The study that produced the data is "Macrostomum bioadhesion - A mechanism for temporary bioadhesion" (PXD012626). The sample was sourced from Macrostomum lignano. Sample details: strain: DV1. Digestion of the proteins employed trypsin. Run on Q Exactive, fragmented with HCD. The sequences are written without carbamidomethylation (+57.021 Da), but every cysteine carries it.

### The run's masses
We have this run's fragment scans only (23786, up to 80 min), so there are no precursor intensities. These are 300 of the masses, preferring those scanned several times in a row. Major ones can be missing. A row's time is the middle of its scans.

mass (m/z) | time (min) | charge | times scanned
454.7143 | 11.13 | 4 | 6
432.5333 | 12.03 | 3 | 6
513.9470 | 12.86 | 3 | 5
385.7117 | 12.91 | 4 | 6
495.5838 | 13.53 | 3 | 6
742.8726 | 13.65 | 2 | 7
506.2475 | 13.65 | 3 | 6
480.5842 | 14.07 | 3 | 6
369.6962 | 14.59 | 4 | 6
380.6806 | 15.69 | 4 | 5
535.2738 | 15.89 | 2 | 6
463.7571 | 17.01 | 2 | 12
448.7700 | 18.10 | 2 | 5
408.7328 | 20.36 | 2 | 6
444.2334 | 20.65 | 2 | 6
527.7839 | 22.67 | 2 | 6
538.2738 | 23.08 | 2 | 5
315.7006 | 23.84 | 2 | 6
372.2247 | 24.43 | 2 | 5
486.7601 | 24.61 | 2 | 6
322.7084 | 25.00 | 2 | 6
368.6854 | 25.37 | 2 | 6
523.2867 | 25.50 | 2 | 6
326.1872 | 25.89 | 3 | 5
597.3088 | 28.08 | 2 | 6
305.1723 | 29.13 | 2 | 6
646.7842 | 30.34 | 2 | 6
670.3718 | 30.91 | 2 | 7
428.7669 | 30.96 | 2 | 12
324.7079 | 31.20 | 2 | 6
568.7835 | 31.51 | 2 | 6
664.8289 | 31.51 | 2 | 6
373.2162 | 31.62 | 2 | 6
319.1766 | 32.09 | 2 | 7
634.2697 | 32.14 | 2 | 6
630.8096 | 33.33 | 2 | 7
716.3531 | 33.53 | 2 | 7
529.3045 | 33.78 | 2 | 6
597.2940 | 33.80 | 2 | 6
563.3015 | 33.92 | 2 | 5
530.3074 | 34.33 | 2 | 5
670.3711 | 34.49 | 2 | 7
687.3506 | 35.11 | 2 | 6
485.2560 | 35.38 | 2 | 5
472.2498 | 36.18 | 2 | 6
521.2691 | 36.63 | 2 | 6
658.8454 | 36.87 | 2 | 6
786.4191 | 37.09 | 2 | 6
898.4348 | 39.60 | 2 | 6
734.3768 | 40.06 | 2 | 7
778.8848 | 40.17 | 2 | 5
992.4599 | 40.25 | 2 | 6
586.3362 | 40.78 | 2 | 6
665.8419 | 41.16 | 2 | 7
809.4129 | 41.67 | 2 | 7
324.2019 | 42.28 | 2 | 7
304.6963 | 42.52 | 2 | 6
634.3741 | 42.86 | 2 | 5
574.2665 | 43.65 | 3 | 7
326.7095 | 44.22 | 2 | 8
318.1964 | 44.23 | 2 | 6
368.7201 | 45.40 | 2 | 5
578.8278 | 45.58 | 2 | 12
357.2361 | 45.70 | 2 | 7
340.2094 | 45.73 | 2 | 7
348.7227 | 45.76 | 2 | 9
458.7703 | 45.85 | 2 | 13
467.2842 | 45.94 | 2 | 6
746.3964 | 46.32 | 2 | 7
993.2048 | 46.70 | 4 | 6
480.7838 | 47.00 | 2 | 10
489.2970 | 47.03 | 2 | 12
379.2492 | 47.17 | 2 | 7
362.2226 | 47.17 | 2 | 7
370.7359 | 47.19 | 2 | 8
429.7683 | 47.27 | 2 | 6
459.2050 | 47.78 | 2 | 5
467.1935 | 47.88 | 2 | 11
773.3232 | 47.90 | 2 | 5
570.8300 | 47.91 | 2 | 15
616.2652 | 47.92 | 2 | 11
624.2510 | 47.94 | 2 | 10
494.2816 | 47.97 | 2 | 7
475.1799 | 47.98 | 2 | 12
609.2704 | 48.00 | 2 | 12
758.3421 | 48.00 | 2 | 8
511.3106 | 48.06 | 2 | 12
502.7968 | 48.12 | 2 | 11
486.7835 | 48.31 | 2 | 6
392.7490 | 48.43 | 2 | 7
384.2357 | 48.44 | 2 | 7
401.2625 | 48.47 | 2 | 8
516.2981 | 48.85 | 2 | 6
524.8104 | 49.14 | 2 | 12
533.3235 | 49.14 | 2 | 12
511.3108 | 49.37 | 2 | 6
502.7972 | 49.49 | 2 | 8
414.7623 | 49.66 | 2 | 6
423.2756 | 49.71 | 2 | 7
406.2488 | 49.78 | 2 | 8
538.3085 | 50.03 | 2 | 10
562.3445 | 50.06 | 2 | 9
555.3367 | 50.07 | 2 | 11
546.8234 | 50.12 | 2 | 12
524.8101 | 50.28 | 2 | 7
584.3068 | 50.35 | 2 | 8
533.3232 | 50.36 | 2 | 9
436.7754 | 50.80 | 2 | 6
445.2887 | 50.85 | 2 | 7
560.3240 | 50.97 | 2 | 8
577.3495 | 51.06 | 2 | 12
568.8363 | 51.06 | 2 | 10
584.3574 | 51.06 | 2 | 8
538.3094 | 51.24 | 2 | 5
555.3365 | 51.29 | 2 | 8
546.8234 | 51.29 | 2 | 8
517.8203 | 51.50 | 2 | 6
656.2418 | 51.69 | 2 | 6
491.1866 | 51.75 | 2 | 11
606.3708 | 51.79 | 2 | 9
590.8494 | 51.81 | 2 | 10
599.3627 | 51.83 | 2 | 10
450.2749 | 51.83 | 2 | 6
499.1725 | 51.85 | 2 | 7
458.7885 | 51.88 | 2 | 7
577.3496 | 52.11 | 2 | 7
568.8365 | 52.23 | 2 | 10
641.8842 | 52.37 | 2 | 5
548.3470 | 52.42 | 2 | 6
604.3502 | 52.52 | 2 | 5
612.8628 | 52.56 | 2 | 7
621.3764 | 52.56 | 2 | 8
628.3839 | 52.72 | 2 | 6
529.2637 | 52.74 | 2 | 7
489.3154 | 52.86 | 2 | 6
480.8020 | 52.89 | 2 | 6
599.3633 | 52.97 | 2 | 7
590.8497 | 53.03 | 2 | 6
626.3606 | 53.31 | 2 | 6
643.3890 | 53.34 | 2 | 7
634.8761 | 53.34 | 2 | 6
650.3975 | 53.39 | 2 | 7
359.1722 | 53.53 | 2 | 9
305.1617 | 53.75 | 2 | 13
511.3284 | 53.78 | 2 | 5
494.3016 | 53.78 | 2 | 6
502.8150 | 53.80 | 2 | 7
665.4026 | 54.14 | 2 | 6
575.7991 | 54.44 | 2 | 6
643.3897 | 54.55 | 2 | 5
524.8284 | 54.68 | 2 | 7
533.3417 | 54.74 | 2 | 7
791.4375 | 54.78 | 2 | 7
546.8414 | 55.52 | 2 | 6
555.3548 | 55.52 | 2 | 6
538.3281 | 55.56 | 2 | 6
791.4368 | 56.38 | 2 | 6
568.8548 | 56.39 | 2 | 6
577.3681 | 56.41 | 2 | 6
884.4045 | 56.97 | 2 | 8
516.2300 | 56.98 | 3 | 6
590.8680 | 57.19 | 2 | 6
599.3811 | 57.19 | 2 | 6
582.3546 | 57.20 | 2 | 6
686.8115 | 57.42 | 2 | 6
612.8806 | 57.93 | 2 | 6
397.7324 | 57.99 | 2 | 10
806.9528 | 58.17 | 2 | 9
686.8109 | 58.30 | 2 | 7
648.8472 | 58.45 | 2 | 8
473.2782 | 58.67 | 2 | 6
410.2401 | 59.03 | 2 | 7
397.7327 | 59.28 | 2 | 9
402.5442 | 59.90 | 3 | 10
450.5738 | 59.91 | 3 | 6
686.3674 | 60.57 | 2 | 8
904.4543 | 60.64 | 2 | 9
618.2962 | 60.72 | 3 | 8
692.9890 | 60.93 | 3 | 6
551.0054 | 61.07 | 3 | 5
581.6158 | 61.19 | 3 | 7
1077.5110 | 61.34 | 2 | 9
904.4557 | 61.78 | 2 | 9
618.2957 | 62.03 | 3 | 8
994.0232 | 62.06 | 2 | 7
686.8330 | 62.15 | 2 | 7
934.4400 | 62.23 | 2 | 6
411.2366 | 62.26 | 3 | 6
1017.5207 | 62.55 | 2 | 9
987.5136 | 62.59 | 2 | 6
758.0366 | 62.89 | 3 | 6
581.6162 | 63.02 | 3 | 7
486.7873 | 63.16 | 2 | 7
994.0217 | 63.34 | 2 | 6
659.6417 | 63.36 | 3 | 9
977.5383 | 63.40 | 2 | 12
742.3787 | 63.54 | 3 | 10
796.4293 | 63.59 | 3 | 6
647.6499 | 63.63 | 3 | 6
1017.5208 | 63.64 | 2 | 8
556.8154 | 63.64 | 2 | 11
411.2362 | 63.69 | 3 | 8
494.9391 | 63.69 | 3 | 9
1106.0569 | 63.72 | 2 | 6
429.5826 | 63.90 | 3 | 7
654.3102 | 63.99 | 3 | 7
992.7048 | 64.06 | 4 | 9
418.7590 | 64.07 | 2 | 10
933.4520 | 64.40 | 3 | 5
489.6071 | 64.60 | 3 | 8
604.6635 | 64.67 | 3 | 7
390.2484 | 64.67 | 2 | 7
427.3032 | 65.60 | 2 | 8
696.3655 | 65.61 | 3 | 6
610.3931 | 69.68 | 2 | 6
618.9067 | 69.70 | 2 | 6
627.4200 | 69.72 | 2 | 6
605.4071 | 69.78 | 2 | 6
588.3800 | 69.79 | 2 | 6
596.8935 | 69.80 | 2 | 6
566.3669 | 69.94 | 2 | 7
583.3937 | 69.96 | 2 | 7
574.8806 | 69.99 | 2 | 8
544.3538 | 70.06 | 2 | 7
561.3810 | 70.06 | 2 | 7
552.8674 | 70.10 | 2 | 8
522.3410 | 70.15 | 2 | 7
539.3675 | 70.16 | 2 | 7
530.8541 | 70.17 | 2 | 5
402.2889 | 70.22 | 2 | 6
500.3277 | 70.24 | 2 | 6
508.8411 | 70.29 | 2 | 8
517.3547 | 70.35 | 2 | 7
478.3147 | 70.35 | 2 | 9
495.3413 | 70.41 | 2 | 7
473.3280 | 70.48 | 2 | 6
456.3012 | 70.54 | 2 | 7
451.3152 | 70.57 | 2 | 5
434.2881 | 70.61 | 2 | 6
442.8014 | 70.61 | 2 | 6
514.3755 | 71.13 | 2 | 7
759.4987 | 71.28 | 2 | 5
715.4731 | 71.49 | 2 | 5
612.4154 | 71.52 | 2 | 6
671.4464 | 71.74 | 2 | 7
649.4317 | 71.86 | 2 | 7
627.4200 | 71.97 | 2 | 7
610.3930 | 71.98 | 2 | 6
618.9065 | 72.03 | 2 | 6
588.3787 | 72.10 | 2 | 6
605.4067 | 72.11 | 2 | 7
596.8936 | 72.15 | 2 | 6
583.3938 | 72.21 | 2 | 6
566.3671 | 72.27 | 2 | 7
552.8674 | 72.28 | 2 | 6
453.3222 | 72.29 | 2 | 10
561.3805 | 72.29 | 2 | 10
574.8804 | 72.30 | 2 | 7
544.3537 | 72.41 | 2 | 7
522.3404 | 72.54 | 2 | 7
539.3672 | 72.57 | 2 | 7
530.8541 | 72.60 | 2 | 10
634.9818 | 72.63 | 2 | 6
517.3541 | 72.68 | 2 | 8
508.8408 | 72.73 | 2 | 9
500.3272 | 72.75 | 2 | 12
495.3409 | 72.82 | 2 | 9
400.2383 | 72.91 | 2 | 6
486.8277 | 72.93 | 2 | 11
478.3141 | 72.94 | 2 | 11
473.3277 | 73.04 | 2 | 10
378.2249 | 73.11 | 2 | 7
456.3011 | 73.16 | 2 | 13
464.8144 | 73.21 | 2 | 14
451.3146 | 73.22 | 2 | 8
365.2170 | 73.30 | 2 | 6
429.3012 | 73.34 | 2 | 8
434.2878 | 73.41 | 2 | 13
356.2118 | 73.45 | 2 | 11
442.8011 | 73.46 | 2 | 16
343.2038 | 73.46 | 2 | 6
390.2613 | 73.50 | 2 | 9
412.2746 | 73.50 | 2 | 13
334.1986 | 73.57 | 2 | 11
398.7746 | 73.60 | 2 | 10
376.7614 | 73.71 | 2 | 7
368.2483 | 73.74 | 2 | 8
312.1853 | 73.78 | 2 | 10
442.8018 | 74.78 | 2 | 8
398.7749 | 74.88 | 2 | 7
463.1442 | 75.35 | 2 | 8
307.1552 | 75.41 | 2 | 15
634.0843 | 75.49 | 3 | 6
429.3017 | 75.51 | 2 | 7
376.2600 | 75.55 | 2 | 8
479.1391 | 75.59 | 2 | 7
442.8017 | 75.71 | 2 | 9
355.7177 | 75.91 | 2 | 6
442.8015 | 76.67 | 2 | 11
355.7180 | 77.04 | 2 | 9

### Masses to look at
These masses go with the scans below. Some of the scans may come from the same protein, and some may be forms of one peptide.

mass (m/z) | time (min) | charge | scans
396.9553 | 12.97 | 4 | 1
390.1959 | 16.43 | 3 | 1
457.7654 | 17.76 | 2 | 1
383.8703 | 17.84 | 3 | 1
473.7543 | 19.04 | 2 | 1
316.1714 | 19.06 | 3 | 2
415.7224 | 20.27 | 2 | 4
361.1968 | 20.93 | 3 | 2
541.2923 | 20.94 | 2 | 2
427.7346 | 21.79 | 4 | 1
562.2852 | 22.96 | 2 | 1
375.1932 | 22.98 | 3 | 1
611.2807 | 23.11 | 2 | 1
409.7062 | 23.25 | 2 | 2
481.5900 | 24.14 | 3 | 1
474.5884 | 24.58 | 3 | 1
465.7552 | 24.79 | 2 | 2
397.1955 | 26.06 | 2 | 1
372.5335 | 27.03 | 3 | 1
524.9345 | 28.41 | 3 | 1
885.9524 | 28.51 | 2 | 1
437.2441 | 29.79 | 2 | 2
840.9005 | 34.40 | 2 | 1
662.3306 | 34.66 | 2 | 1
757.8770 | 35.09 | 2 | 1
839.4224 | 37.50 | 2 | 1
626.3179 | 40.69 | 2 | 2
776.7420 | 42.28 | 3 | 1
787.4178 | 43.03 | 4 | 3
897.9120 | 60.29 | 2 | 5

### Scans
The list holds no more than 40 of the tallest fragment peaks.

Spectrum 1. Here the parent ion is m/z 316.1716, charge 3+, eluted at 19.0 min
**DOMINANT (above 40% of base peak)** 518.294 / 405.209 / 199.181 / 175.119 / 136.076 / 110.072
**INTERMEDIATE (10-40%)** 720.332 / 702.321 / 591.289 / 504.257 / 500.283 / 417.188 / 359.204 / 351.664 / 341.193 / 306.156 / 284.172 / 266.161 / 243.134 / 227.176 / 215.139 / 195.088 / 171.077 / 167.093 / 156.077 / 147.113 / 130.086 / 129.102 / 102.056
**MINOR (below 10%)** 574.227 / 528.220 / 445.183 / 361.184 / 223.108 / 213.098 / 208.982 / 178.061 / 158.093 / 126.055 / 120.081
ID: IIESYGHK (confidence 0.99)
Peak annotations:
immonium E 102.056
immonium H 110.072
y1-18 129.102
y1-17 130.086
immonium Y 136.076
y1 147.113
int. GH-28 167.093
int. GH 195.088
a2 199.181
int. IE-28 215.139
b2 227.176
int. IE 243.134
y2-18 266.161
y2 284.172
y3 341.193
y6-18(2+) 351.664
int. SYGH 445.183
y4 504.257
y5 591.289
y6-18 702.321
y6 720.332

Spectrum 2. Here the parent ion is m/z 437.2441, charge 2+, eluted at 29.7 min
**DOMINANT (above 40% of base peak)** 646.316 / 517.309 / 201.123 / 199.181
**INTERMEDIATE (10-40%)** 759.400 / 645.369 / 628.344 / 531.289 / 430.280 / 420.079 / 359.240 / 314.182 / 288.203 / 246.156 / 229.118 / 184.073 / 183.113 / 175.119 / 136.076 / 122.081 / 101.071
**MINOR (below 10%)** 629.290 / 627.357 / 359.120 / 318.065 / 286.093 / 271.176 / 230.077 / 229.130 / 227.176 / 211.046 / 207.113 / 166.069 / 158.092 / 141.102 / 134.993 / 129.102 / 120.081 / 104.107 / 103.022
ID: DLQSAIAR (confidence 0.98)
Peak annotations:
immonium Q 101.071
y1-17 158.092
y1 175.119
a2 201.123
b2 229.118
y2-17 229.130
y2 246.156
y6-18(2+) 314.182
y3 359.240
y4 430.280
y5 517.309
y6-18 627.357
y6-17 628.344
y6 645.369

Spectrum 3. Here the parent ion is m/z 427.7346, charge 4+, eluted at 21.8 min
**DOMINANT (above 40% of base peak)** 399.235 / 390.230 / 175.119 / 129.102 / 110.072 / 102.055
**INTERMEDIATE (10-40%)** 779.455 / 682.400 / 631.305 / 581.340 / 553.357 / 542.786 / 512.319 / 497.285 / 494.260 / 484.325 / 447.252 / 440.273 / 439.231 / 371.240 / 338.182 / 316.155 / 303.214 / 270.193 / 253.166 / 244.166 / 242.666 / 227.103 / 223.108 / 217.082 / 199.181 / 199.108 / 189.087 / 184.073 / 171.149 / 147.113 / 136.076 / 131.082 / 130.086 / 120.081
ID: LRELSSENPELHKR (confidence 0.99)
Peak annotations:
immonium E 102.055
immonium H 110.072
y1 175.119
int. SE-28 189.087
int. PE-28 199.108
int. SE 217.082
int. PE 227.103
b2-17 253.166
b2 270.193
y2 303.214
a3 371.240
y6(2+) 390.230
b3 399.235
y3 440.273
y7(2+) 447.252
a4 484.325
b4 512.319
y4 553.357
b5-18 581.340
y5 682.400
y6 779.455

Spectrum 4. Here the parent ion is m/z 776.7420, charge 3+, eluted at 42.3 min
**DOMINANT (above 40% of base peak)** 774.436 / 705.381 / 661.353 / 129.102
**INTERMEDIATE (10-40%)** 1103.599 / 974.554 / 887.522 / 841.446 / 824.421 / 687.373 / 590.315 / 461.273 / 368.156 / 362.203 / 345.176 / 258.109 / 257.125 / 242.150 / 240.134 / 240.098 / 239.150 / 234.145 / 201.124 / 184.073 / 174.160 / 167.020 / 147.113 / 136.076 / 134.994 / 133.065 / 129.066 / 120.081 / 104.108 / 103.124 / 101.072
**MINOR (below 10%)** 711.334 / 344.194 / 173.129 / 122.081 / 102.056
ID: QKVDEQLQQQESLLAEVQSK (confidence 0.99)
Peak annotations:
a1 101.072
immonium E 102.056
y1-18 129.102
y1 147.113
int. SL-28 173.129
int. SL 201.124
y2 234.145
b2-18 239.150
int. EQ-18 240.098
b2-17 240.134
int. QL 242.150
int. QQ 257.125
int. EQ 258.109
y3-18 344.194
y3-17 345.176
y3 362.203
y4 461.273
y5 590.315
y6 661.353
b6-17 711.334
y7 774.436
b7-17 824.421
b7 841.446
y8 887.522
y9 974.554
y10 1103.599

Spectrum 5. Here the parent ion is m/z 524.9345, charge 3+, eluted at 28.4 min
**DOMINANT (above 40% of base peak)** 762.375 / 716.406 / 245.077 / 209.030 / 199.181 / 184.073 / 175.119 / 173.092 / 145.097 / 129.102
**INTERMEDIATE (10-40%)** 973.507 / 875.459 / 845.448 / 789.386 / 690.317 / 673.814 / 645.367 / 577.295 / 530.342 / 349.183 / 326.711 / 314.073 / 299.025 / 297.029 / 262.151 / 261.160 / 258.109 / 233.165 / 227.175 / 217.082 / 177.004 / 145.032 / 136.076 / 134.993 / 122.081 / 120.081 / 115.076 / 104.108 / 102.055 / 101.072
ID: LLDEEQEADNKLR (confidence 0.99)
Peak annotations:
immonium Q 101.072
immonium E 102.055
y1 175.119
a2 199.181
b2 227.175
y4 530.342
y5 645.367
y11(2+) 673.814
y6 716.406
y7 845.448
y8 973.507

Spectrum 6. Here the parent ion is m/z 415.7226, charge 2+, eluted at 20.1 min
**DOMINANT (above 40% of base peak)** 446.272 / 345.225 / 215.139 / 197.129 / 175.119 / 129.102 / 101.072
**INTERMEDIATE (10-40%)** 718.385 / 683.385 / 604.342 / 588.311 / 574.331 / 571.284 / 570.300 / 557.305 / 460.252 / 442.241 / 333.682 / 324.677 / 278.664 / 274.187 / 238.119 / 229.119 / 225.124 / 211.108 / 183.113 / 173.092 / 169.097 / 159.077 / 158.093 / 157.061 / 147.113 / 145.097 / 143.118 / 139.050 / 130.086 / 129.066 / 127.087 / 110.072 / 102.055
ID: ELDQAVR (confidence 0.60); or QLEDAVR (confidence 0.10)
Peak annotations, assuming the first:
immonium Q 101.072
a1 102.055
y1-17 158.093
y1 175.119
a2 215.139
b2-18 225.124
y2 274.187
y3 345.225
y5-18 570.300
y5-17 571.284
y5 588.311
y6-18 683.385

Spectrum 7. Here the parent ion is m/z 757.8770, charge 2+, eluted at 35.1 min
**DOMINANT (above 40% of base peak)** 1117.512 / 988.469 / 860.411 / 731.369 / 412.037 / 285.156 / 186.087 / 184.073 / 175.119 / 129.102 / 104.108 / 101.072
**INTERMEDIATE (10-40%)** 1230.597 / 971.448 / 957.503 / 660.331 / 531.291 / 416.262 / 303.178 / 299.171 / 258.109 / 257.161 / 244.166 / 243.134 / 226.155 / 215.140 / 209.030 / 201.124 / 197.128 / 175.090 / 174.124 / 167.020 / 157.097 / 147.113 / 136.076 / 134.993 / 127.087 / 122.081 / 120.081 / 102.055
ID: VGQLEQEAEDIQR (confidence 0.99)
Peak annotations:
immonium Q 101.072
immonium E 102.055
a2 129.102
b2 157.097
y1 175.119
int. GQ 186.087
int. LE-28 215.140
int. LE 243.134
a3 257.161
int. EQ 258.109
b3 285.156
int. GQL 299.171
y2 303.178
y3 416.262
y4 531.291
y5 660.331
y6 731.369
y7 860.411
y8-17 971.448
y8 988.469
y9 1117.512
y10 1230.597

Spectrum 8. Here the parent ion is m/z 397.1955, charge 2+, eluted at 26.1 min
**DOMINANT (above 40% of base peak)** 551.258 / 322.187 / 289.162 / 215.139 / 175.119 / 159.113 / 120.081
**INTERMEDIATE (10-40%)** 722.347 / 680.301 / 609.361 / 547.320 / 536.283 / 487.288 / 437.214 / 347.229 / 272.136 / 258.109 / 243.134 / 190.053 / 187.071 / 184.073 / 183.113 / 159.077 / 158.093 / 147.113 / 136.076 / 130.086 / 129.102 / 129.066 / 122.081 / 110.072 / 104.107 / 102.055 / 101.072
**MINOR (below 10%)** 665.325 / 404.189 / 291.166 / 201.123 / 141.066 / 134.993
ID: AGEVDFR (confidence 0.99)
Peak annotations:
a2 101.072
immonium E 102.055
immonium F 120.081
b2 129.066
y1-17 158.093
y1 175.119
b3 258.109
y2 322.187
y3 437.214
y4 536.283
y5 665.325
y6 722.347

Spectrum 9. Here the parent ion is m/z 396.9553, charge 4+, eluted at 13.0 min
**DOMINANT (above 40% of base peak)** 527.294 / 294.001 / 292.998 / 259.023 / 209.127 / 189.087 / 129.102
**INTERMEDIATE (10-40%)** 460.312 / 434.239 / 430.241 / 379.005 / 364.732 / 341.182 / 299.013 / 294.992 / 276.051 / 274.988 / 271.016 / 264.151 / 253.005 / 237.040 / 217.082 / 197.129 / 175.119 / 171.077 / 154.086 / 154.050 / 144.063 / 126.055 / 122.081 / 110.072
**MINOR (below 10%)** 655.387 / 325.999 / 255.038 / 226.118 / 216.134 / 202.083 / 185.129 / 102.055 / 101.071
ID: SEASSKQPDKPPASR (confidence 0.90)
Peak annotations:
immonium Q 101.071
immonium E 102.055
y1 175.119
a2 189.087
b2 217.082
y5(2+) 264.151
int. PDK 341.182
y4 430.241
y8(2+) 434.239
y5 527.294
y6 655.387

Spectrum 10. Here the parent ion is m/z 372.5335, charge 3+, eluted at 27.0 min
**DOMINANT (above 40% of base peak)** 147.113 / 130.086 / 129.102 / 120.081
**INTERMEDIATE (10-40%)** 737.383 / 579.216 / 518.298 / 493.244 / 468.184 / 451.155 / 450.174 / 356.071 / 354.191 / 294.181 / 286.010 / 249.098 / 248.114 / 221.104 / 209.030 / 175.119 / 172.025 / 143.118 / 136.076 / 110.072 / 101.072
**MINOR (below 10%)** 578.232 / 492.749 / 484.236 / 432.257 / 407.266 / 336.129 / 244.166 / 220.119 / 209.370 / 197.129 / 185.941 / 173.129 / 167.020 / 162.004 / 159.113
ID: LQHSDQLFK (confidence 0.99)
Peak annotations:
immonium Q 101.072
immonium H 110.072
immonium F 120.081
y1-18 129.102
y1-17 130.086
y1 147.113
y2 294.181
y3 407.266
int. QHSD 468.184
y8-18(2+) 492.749
y8-17(2+) 493.244
y4-17 518.298
y6 737.383

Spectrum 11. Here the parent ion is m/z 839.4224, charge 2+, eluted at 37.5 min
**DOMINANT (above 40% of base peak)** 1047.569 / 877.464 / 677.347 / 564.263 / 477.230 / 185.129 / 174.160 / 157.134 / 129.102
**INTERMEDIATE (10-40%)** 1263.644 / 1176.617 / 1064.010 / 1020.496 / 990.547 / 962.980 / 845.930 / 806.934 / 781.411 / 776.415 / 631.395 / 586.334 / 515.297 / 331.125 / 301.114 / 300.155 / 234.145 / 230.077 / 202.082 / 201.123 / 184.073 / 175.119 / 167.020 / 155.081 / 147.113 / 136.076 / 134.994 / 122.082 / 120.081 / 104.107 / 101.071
ID: IADNSEGLTVLSGGESK picked at isotope +1 (confidence 0.98)
Peak annotations:
y1-18 129.102
y1 147.113
a2 157.134
int. NS-18 184.073
b2 185.129
int. TV 201.123
int. NS 202.082
int. DN 230.077
y2 234.145
b3 300.155
int. ADN 301.114
int. NSE 331.125
y5 477.230
y6 564.263
y7 677.347
y8 776.415
y9 877.464
y10 990.547
y11 1047.569
y12 1176.617
y13 1263.644

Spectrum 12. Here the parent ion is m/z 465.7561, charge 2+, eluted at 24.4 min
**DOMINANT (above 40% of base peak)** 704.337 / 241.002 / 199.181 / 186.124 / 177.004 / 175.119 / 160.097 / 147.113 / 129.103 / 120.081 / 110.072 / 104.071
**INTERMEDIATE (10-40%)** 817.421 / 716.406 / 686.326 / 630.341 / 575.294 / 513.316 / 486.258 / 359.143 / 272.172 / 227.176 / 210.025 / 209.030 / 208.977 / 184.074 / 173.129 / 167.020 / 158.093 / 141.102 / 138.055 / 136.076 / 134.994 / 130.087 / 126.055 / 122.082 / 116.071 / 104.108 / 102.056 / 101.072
ID: IIESFGHK (confidence 0.99)
Peak annotations:
immonium E 102.056
immonium H 110.072
immonium F 120.081
y1-18 129.103
y1-17 130.087
y1 147.113
a2 199.181
b2 227.176
y5 575.294
y6-18 686.326
y6 704.337
y7 817.421

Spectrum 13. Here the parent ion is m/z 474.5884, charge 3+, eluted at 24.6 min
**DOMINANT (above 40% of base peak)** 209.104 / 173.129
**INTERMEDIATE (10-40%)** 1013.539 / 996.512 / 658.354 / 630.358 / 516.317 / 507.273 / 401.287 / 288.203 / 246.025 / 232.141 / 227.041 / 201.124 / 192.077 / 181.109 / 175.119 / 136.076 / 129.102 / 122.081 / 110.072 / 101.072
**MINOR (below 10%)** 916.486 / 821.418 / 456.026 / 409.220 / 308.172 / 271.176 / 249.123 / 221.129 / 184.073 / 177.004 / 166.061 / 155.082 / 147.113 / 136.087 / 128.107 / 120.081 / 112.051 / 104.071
ID: TVAHPGTQNDIIR (confidence 0.99)
Peak annotations:
immonium Q 101.072
immonium H 110.072
int. PG 155.082
a2 173.129
y1 175.119
int. AH-28 181.109
b2 201.124
int. AH 209.104
y2-17 271.176
y2 288.203
int. VAH 308.172
y3 401.287
b4 409.220
y9(2+) 507.273
y4 516.317
y5 630.358
y8 916.486
y9-17 996.512
y9 1013.539

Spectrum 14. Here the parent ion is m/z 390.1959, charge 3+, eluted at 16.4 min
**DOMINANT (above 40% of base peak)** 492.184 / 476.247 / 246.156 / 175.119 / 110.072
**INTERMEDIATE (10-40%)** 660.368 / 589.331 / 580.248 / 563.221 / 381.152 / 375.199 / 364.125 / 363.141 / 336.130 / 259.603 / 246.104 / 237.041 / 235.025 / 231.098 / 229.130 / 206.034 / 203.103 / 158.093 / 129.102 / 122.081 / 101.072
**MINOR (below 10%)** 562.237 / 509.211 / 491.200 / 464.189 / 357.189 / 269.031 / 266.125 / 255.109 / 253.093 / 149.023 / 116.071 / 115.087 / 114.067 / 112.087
ID: QDHQAITEAR (confidence 0.99)
Peak annotations:
a1 101.072
immonium H 110.072
immonium R-17 112.087
y1-17 158.093
y1 175.119
int. TE-28 203.103
y2-17 229.130
int. TE 231.098
b4-18(2+) 246.104
y2 246.156
int. DH 253.093
b4(2+) 255.109
int. HQ 266.125
y3-18 357.189
b3-18 363.141
b3-17 364.125
y3 375.199
b3 381.152
y4 476.247
b4-18 491.200
b4-17 492.184
b4 509.211
b5-18 562.237
b5-17 563.221
b5 580.248
y5 589.331
y6 660.368

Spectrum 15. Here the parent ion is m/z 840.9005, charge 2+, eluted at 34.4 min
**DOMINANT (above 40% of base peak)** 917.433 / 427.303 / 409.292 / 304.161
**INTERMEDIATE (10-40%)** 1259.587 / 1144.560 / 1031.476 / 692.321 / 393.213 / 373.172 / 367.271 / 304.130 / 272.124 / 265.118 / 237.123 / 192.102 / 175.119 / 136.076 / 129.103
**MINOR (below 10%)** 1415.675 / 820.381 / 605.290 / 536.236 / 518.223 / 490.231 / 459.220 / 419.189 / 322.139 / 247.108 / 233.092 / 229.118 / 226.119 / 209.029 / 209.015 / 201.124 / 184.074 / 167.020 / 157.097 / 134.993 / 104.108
ID: YTGVDLNPQSSVDER picked at isotope +1 (confidence 0.99)
Peak annotations:
int. GV-28 129.103
immonium Y 136.076
int. GV 157.097
y1 175.119
int. DL-28 201.124
int. PQ 226.119
int. DL 229.118
a2 237.123
b2-18 247.108
b2 265.118
int. GVD 272.124
b3-18 304.130
y2 304.161
b3 322.139
int. TGVD 373.172
y3 419.189
y8(2+) 459.220
b5-18 518.223
b5 536.236
y5 605.290
y6 692.321
y7 820.381
y8 917.433
y9 1031.476
y10 1144.560
y11 1259.587
y13 1415.675

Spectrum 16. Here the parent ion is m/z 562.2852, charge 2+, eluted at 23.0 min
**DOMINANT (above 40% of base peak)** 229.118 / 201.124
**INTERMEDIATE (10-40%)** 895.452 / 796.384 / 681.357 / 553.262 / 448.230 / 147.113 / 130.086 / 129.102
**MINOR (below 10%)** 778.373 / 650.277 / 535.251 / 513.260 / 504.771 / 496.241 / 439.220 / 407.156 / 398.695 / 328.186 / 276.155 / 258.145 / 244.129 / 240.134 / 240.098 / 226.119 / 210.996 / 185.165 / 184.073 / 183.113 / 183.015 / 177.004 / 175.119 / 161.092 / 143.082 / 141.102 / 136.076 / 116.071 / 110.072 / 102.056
ID: DLVDKGGYEK (confidence 0.99)
Peak annotations:
immonium E 102.056
y1-18 129.102
y1-17 130.086
immonium Y 136.076
y1 147.113
a2 201.124
b2 229.118
int. DK 244.129
y2-18 258.145
y2 276.155
b3 328.186
y7(2+) 398.695
int. GGYE 407.156
y3 439.220
y8(2+) 448.230
y4 496.241
y9(2+) 504.771
y5-18 535.251
y5 553.262
y6 681.357
y7-18 778.373
y7 796.384
y8 895.452

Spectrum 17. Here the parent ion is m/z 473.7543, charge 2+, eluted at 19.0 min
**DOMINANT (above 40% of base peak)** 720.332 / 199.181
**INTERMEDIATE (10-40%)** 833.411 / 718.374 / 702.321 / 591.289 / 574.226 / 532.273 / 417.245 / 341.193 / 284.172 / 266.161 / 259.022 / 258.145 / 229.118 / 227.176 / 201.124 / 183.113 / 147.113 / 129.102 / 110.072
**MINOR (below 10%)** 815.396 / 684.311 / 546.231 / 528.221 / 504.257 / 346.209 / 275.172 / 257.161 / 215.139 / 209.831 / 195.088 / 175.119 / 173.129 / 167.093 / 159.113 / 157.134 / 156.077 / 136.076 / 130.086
The same neutral mass as scan 1, in a different charge state and at about the same time. Shared peaks include that scan's b2, y1, y2, y3, y4, y5 and y6.
ID: IIESYGHK (confidence 0.99)
Peak annotations:
immonium H 110.072
y1-18 129.102
y1-17 130.086
immonium Y 136.076
y1 147.113
int. GH-28 167.093
int. GH 195.088
a2 199.181
b2 227.176
y2-18 266.161
y2 284.172
y3 341.193
y4 504.257
y5 591.289
y6-18 702.321
y6 720.332
y7 833.411
Probable second peptide in the scan: LDSVDAAQK (2+, m/z 473.75): b2 229.118, y2 275.172, y3 346.209, y4 417.245, y5 532.273, y7 718.374

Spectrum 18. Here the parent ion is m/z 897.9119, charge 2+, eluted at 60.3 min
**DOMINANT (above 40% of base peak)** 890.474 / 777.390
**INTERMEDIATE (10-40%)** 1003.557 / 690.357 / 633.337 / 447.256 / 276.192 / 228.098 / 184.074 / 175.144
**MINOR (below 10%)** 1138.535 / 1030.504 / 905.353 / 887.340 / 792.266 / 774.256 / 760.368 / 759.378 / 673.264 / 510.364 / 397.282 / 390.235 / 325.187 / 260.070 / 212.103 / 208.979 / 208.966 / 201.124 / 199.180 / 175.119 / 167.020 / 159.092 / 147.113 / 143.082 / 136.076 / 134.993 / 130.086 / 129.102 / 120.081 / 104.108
ID: no peptide assigned

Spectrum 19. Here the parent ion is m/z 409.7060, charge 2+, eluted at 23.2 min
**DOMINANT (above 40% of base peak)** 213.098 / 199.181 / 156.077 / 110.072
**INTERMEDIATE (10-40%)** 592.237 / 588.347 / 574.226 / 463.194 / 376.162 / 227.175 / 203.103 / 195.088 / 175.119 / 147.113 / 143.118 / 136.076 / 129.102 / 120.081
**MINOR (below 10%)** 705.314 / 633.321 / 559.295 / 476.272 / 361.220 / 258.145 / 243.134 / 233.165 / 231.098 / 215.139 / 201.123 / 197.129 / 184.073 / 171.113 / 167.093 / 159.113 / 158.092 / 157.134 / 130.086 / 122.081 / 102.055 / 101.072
Compared with scan 1, this peptide measures about 128.10 Da lighter. The peaks in common include scan 1's b2. Shifted by that mass: scan 1's y2 to 156.077 (y1 here), y3 to 213.098 (y2 here), y4 to 376.162 (y3 here), y5 to 463.194 (y4 here), y6 to 592.237 (y5 here).
ID: IIESYGH (confidence 0.99)
Peak annotations:
immonium E 102.055
immonium H 110.072
immonium Y 136.076
y1 156.077
y2-18 195.088
a2 199.181
y2 213.098
int. IE-28 215.139
b2 227.175
int. IE 243.134
y3 376.162
y4 463.194
y5-18 574.226
y5 592.237
y6 705.314

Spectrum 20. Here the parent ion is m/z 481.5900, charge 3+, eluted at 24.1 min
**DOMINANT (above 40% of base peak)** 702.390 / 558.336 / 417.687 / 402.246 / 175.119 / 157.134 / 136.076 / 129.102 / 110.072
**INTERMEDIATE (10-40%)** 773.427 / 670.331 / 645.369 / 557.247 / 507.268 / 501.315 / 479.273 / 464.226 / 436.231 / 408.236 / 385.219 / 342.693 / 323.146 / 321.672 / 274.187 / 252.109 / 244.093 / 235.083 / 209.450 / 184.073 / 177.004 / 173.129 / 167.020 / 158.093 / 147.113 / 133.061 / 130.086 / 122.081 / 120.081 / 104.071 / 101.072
ID: AINHAYAGSGVQVR (confidence 0.99)
Peak annotations:
immonium Q 101.072
immonium H 110.072
immonium Y 136.076
a2 157.134
y1-17 158.093
y1 175.119
int. NH 252.109
y2 274.187
int. NHA 323.146
y7-18(2+) 342.693
y3-17 385.219
y3 402.246
a4 408.236
b4 436.231
a5 479.273
y4 501.315
b5 507.268
y5 558.336
y6 645.369
b6 670.331
y7 702.390
y8 773.427

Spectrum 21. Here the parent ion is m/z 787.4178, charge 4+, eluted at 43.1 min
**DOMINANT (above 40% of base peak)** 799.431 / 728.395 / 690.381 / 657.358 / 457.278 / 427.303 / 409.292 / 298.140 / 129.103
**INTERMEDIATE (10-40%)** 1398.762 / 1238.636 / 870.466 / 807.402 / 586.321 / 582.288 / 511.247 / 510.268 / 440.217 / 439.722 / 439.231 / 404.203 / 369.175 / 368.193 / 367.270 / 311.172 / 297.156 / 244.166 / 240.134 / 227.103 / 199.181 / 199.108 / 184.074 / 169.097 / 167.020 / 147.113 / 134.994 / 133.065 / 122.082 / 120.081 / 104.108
ID: no reliable match

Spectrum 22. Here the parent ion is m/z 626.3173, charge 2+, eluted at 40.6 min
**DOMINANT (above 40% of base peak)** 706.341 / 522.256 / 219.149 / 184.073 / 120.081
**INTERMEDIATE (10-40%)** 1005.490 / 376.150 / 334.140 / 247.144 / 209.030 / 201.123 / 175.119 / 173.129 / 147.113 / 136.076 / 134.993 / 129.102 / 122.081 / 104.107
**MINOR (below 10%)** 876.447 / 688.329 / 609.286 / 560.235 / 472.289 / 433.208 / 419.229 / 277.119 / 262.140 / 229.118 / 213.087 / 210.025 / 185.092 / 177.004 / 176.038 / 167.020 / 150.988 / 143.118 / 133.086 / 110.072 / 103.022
ID: VFEGIPSPYDK (confidence 0.99)
Peak annotations:
immonium F 120.081
y1-18 129.102
immonium Y 136.076
y1 147.113
int. PS 185.092
a2 219.149
b2 247.144
y2 262.140
int. FE 277.119
int. FEG 334.140
int. PYD 376.150
b4 433.208
y4 522.256
int. PSPYD 560.235
y5 609.286
y6-18 688.329
y6 706.341
y8 876.447
y9 1005.490

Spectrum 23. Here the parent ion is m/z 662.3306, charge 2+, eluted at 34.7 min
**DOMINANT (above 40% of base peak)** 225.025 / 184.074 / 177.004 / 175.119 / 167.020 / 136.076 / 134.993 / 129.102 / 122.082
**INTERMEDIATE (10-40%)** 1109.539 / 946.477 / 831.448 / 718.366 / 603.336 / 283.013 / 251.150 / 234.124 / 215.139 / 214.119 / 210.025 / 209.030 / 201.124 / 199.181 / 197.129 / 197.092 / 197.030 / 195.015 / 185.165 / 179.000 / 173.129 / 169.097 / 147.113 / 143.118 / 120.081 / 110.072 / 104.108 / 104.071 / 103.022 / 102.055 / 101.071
ID: VNYDLDNWKR picked at isotope +1 (confidence 0.99)
Peak annotations:
immonium Y 136.076
y1 175.119
b2-17 197.092
b2 214.119
y4 603.336
y5 718.366
y6 831.448
y7 946.477
y8 1109.539

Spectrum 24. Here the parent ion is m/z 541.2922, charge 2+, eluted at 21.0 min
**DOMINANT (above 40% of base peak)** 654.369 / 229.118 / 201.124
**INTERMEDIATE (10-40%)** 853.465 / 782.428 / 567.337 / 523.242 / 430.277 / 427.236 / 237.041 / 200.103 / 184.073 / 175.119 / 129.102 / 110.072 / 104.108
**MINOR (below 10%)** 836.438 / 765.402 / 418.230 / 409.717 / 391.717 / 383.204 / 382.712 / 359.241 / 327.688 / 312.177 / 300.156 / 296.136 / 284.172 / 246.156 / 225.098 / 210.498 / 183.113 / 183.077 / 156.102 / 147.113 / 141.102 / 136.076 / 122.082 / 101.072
ID: DIAQSHAIAR (confidence 0.99)
Peak annotations:
immonium Q 101.072
immonium H 110.072
y1 175.119
int. AQ 200.103
a2 201.124
int. SH 225.098
b2 229.118
y2 246.156
y5(2+) 284.172
int. SHA 296.136
b3 300.156
y6(2+) 327.688
y3 359.241
y7-18(2+) 382.712
y7-17(2+) 383.204
y7(2+) 391.717
y8-18(2+) 418.230
y8(2+) 427.236
y4 430.277
y5 567.337
y6 654.369
y7-17 765.402
y7 782.428
y8 853.465

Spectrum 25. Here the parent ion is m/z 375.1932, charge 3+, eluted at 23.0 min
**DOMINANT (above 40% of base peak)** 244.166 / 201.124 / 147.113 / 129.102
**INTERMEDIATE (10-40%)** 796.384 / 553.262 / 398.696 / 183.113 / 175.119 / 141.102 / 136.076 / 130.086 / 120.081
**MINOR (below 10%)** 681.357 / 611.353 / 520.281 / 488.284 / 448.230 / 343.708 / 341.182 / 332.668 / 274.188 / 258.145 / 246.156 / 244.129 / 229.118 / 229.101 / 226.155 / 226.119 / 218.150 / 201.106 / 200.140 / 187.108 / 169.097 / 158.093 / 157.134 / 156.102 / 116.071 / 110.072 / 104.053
The same neutral mass as scan 16, in a different charge state and at about the same time. Shared peaks include scan 16's b2, y1, y5, y6, y7, y7(2+) and y8(2+).
ID: DLVDKGGYEK (confidence 0.99)
Peak annotations:
y1-18 129.102
y1-17 130.086
immonium Y 136.076
y1 147.113
a2 201.124
b2 229.118
int. DK 244.129
y2-18 258.145
y6-17(2+) 332.668
y6(2+) 341.182
y7(2+) 398.696
y8(2+) 448.230
y5 553.262
y6 681.357
y7 796.384

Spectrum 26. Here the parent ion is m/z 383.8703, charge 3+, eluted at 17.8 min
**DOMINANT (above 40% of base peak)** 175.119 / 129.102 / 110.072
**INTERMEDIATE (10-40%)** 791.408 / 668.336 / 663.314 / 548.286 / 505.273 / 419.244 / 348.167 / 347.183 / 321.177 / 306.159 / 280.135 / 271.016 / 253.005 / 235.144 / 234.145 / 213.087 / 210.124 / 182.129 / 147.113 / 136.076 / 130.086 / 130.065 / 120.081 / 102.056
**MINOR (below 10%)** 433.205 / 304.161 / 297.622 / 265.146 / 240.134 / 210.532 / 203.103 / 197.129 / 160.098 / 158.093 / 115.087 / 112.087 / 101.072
ID: KTEKDELMR (confidence 0.99)
Peak annotations:
immonium E 102.056
immonium R-17 112.087
y1-17 158.093
y1 175.119
y3(2+) 210.124
b4-18(2+) 235.144
y2 306.159
y3 419.244
y4 548.286
y5 663.314
y6 791.408

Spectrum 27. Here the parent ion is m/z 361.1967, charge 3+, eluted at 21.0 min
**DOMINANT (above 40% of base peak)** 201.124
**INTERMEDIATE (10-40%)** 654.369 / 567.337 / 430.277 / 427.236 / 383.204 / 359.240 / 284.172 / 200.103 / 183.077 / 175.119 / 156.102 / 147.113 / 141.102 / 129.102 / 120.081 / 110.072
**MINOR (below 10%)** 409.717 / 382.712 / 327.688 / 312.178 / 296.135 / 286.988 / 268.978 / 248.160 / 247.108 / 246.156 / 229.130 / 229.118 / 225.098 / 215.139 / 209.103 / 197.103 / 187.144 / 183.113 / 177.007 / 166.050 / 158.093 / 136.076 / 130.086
Same neutral mass as scan 24, at another charge and at about the same time. Recurring here: scan 24's y2, y3, y4, y5, y5(2+), y6, y6(2+) and y8(2+).
ID: DIAQSHAIAR (confidence 0.99)
Peak annotations:
immonium H 110.072
y1-17 158.093
y1 175.119
int. SH-28 197.103
int. AQ 200.103
a2 201.124
int. HA 209.103
int. SH 225.098
b2 229.118
y2-17 229.130
y2 246.156
y5(2+) 284.172
int. SHA 296.135
y6(2+) 327.688
y3 359.240
y7-18(2+) 382.712
y7-17(2+) 383.204
y8(2+) 427.236
y4 430.277
y5 567.337
y6 654.369

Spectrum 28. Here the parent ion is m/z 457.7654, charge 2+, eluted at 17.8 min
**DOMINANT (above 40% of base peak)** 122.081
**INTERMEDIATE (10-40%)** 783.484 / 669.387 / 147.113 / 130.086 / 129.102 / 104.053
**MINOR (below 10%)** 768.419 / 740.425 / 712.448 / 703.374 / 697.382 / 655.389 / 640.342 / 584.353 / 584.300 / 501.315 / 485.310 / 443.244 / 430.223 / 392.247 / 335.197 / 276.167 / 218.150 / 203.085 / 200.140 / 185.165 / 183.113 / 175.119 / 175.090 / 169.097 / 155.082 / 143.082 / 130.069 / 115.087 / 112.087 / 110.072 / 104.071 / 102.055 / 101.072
ID: MAARPGIAK (confidence 0.99)
Peak annotations:
immonium M 104.053
immonium R-17 112.087
y1-18 129.102
y1-17 130.086
y1 147.113
a2 175.090
y2-18 200.140
b2 203.085
y2 218.150
y8(2+) 392.247
b4 430.223
y5 485.310
b6 584.300
a7 669.387
b7 697.382
y7 712.448
a8 740.425
b8 768.419
y8 783.484

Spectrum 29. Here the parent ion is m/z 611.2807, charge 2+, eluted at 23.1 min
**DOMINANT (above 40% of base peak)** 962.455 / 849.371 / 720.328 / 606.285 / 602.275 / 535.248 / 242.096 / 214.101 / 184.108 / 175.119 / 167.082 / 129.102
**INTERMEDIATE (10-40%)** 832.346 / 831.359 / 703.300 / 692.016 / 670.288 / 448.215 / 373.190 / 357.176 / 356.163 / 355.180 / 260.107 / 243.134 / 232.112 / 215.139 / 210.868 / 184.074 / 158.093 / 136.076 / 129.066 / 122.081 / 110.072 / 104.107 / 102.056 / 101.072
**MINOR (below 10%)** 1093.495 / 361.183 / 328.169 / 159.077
ID: QMLENASSADR (confidence 0.99)
Peak annotations:
a1 101.072
immonium E 102.056
y1-17 158.093
int. AS 159.077
y1 175.119
int. LE-28 215.139
a2 232.112
b2-18 242.096
int. LE 243.134
b2 260.107
b3-18 355.180
b3-17 356.163
int. LEN 357.176
y3 361.183
b3 373.190
y4 448.215
y5 535.248
parent-18(2+) 602.275
y6 606.285
b6-17 670.288
y7-17 703.300
y7 720.328
y8-18 831.359
y8-17 832.346
y8 849.371
y9 962.455
y10 1093.495

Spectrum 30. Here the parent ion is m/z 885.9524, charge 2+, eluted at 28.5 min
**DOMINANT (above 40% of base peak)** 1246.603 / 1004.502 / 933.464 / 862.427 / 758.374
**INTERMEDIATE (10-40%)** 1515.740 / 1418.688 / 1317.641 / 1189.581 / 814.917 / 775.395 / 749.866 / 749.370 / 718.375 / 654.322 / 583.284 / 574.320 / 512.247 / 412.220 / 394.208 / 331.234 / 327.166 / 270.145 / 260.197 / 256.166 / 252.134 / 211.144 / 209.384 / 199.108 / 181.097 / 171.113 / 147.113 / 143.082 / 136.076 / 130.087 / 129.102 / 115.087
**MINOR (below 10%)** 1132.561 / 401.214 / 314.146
ID: AALPTAGGQAASGGSGGEALK (confidence 0.99)
Peak annotations:
a2 115.087
y1-18 129.102
y1-17 130.087
b2 143.082
y1 147.113
int. PT-28 171.113
int. PT-18 181.097
int. PT 199.108
int. LP 211.144
int. PTA-18 252.134
b3 256.166
y2 260.197
int. PTA 270.145
int. AGGQ 314.146
int. PTAG 327.166
y3 331.234
int. PTAGGQ 512.247
y6 574.320
y8 718.375
y18-18(2+) 749.370
y18-17(2+) 749.866
y18(2+) 758.374
y9 775.395
y19(2+) 814.917
y10 862.427
y11 933.464
y12 1004.502
y13 1132.561
y14 1189.581
y15 1246.603
y16 1317.641
y17 1418.688
y18 1515.740

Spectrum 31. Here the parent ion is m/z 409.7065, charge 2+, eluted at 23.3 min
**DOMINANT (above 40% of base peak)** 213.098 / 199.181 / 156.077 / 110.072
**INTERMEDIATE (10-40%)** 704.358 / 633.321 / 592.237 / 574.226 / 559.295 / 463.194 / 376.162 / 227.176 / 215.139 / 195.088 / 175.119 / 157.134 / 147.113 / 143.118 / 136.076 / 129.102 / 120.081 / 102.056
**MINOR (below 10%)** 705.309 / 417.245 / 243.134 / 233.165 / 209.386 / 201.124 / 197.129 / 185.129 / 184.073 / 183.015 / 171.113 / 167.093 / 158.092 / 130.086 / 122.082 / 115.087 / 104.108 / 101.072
The same precursor as scan 19 and at about the same time. Recurring here: scan 19's b2, y1, y2, y3, y4 and y5.
ID: IIESYGH (confidence 0.99)
Peak annotations:
immonium E 102.056
immonium H 110.072
immonium Y 136.076
y1 156.077
y2-18 195.088
a2 199.181
y2 213.098
int. IE-28 215.139
b2 227.176
int. IE 243.134
y3 376.162
y4 463.194
y5-18 574.226
y5 592.237

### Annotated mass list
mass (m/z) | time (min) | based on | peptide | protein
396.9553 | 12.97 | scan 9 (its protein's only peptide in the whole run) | SEASSKQPDKPPASR | SWIRM domain-containing protein (A0A267FUM0) (rests on one peptide)
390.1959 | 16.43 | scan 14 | QDHQAITEAR | 40S ribosomal protein SA (A0A267G4W3)
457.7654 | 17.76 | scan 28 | MAARPGIAK | glutathione transferase (A0A1I8I9P1)
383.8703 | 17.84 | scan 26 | KTEKDELMR | BRO1 domain-containing protein (A0A267E6Q0)
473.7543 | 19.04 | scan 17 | IIESYGHK | Large ribosomal subunit protein uL13 (A0A267DSJ1)
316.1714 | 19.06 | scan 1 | IIESYGHK | Large ribosomal subunit protein uL13 (A0A267DSJ1)
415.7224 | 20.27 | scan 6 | ELDQAVR (uncertain) | -
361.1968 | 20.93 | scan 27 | DIAQSHAIAR | glutathione transferase (A0A1I8I9P1)
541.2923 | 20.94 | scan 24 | DIAQSHAIAR | glutathione transferase (A0A1I8I9P1)
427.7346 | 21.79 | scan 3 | LRELSSENPELHKR | BRO1 domain-containing protein (A0A267E6Q0)
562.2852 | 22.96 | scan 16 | DLVDKGGYEK | BRO1 domain-containing protein (A0A267E6Q0)
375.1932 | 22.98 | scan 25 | DLVDKGGYEK | BRO1 domain-containing protein (A0A267E6Q0)
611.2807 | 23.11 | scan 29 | QMLENASSADR | BRO1 domain-containing protein (A0A267E6Q0)
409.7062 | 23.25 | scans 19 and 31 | IIESYGH | Large ribosomal subunit protein uL13 (A0A267DSJ1)
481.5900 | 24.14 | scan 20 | AINHAYAGSGVQVR | JmjC domain-containing protein (A0A1I8FX82)
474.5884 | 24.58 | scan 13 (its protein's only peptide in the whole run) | TVAHPGTQNDIIR | Aminopeptidase (A0A1I8GYR6) (rests on one peptide)
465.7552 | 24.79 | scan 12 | IIESFGHK | a variant or close relative of Large ribosomal subunit protein uL13 (A0A267DSJ1)
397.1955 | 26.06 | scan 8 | AGEVDFR | BRO1 domain-containing protein (A0A267E6Q0)
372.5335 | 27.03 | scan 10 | LQHSDQLFK | BRO1 domain-containing protein (A0A267E6Q0)
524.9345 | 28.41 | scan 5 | LLDEEQEADNKLR | BRO1 domain-containing protein (A0A267E6Q0)
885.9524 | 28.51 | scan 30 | AALPTAGGQAASGGSGGEALK | BRO1 domain-containing protein (A0A267E6Q0)
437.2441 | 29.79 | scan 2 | DLQSAIAR | BRO1 domain-containing protein (A0A267E6Q0)
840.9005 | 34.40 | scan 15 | YTGVDLNPQSSVDER picked at isotope +1 | JmjC domain-containing protein (A0A1I8FX82)
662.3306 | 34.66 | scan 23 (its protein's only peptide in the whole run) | VNYDLDNWKR picked at isotope +1 | Aminopeptidase (A0A1I8GYR6) (rests on one peptide)
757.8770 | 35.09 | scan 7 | VGQLEQEAEDIQR | JmjC domain-containing protein (A0A1I8FX82)
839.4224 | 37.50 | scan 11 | IADNSEGLTVLSGGESK picked at isotope +1 | BRO1 domain-containing protein (A0A267E6Q0)
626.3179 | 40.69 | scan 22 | VFEGIPSPYDK | Large ribosomal subunit protein uL13 (A0A267DSJ1)
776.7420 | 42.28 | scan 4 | QKVDEQLQQQESLLAEVQSK | BRO1 domain-containing protein (A0A267E6Q0)
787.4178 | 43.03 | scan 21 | unknown | -
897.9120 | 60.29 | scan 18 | unknown | -

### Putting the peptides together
- Scans 1, 12, 17, 19, 22 and 31: 4 peptides of Large ribosomal subunit protein uL13 (BOX15_Mlig015828g2, A0A267DSJ1) or of its close relatives.
- Scans 2, 3, 4, 5, 8, 10, 11, 16, 25, 26, 29 and 30: 11 peptides of BRO1 domain-containing protein (BOX15_Mlig010709g2, A0A267E6Q0). These scans cover residues 64-70, 329-337, 477-500, 511-523, 551-561, 567-583, 586-606, 675-694 and 759-775 of its 906 residues.
- Scans 7, 15 and 20: 3 peptides of JmjC domain-containing protein (A0A1I8FX82). These scans cover residues 29-41, 516-529 and 604-618 of its 693 residues.
- Scans 13 and 23: 2 peptides of Aminopeptidase (A0A1I8GYR6). These scans cover residues 87-99 and 860-869 of its 2039 residues.
- Scans 24, 27 and 28: 2 peptides of glutathione transferase (A0A1I8I9P1). These scans cover residues 367-376 and 487-495 of its 2041 residues.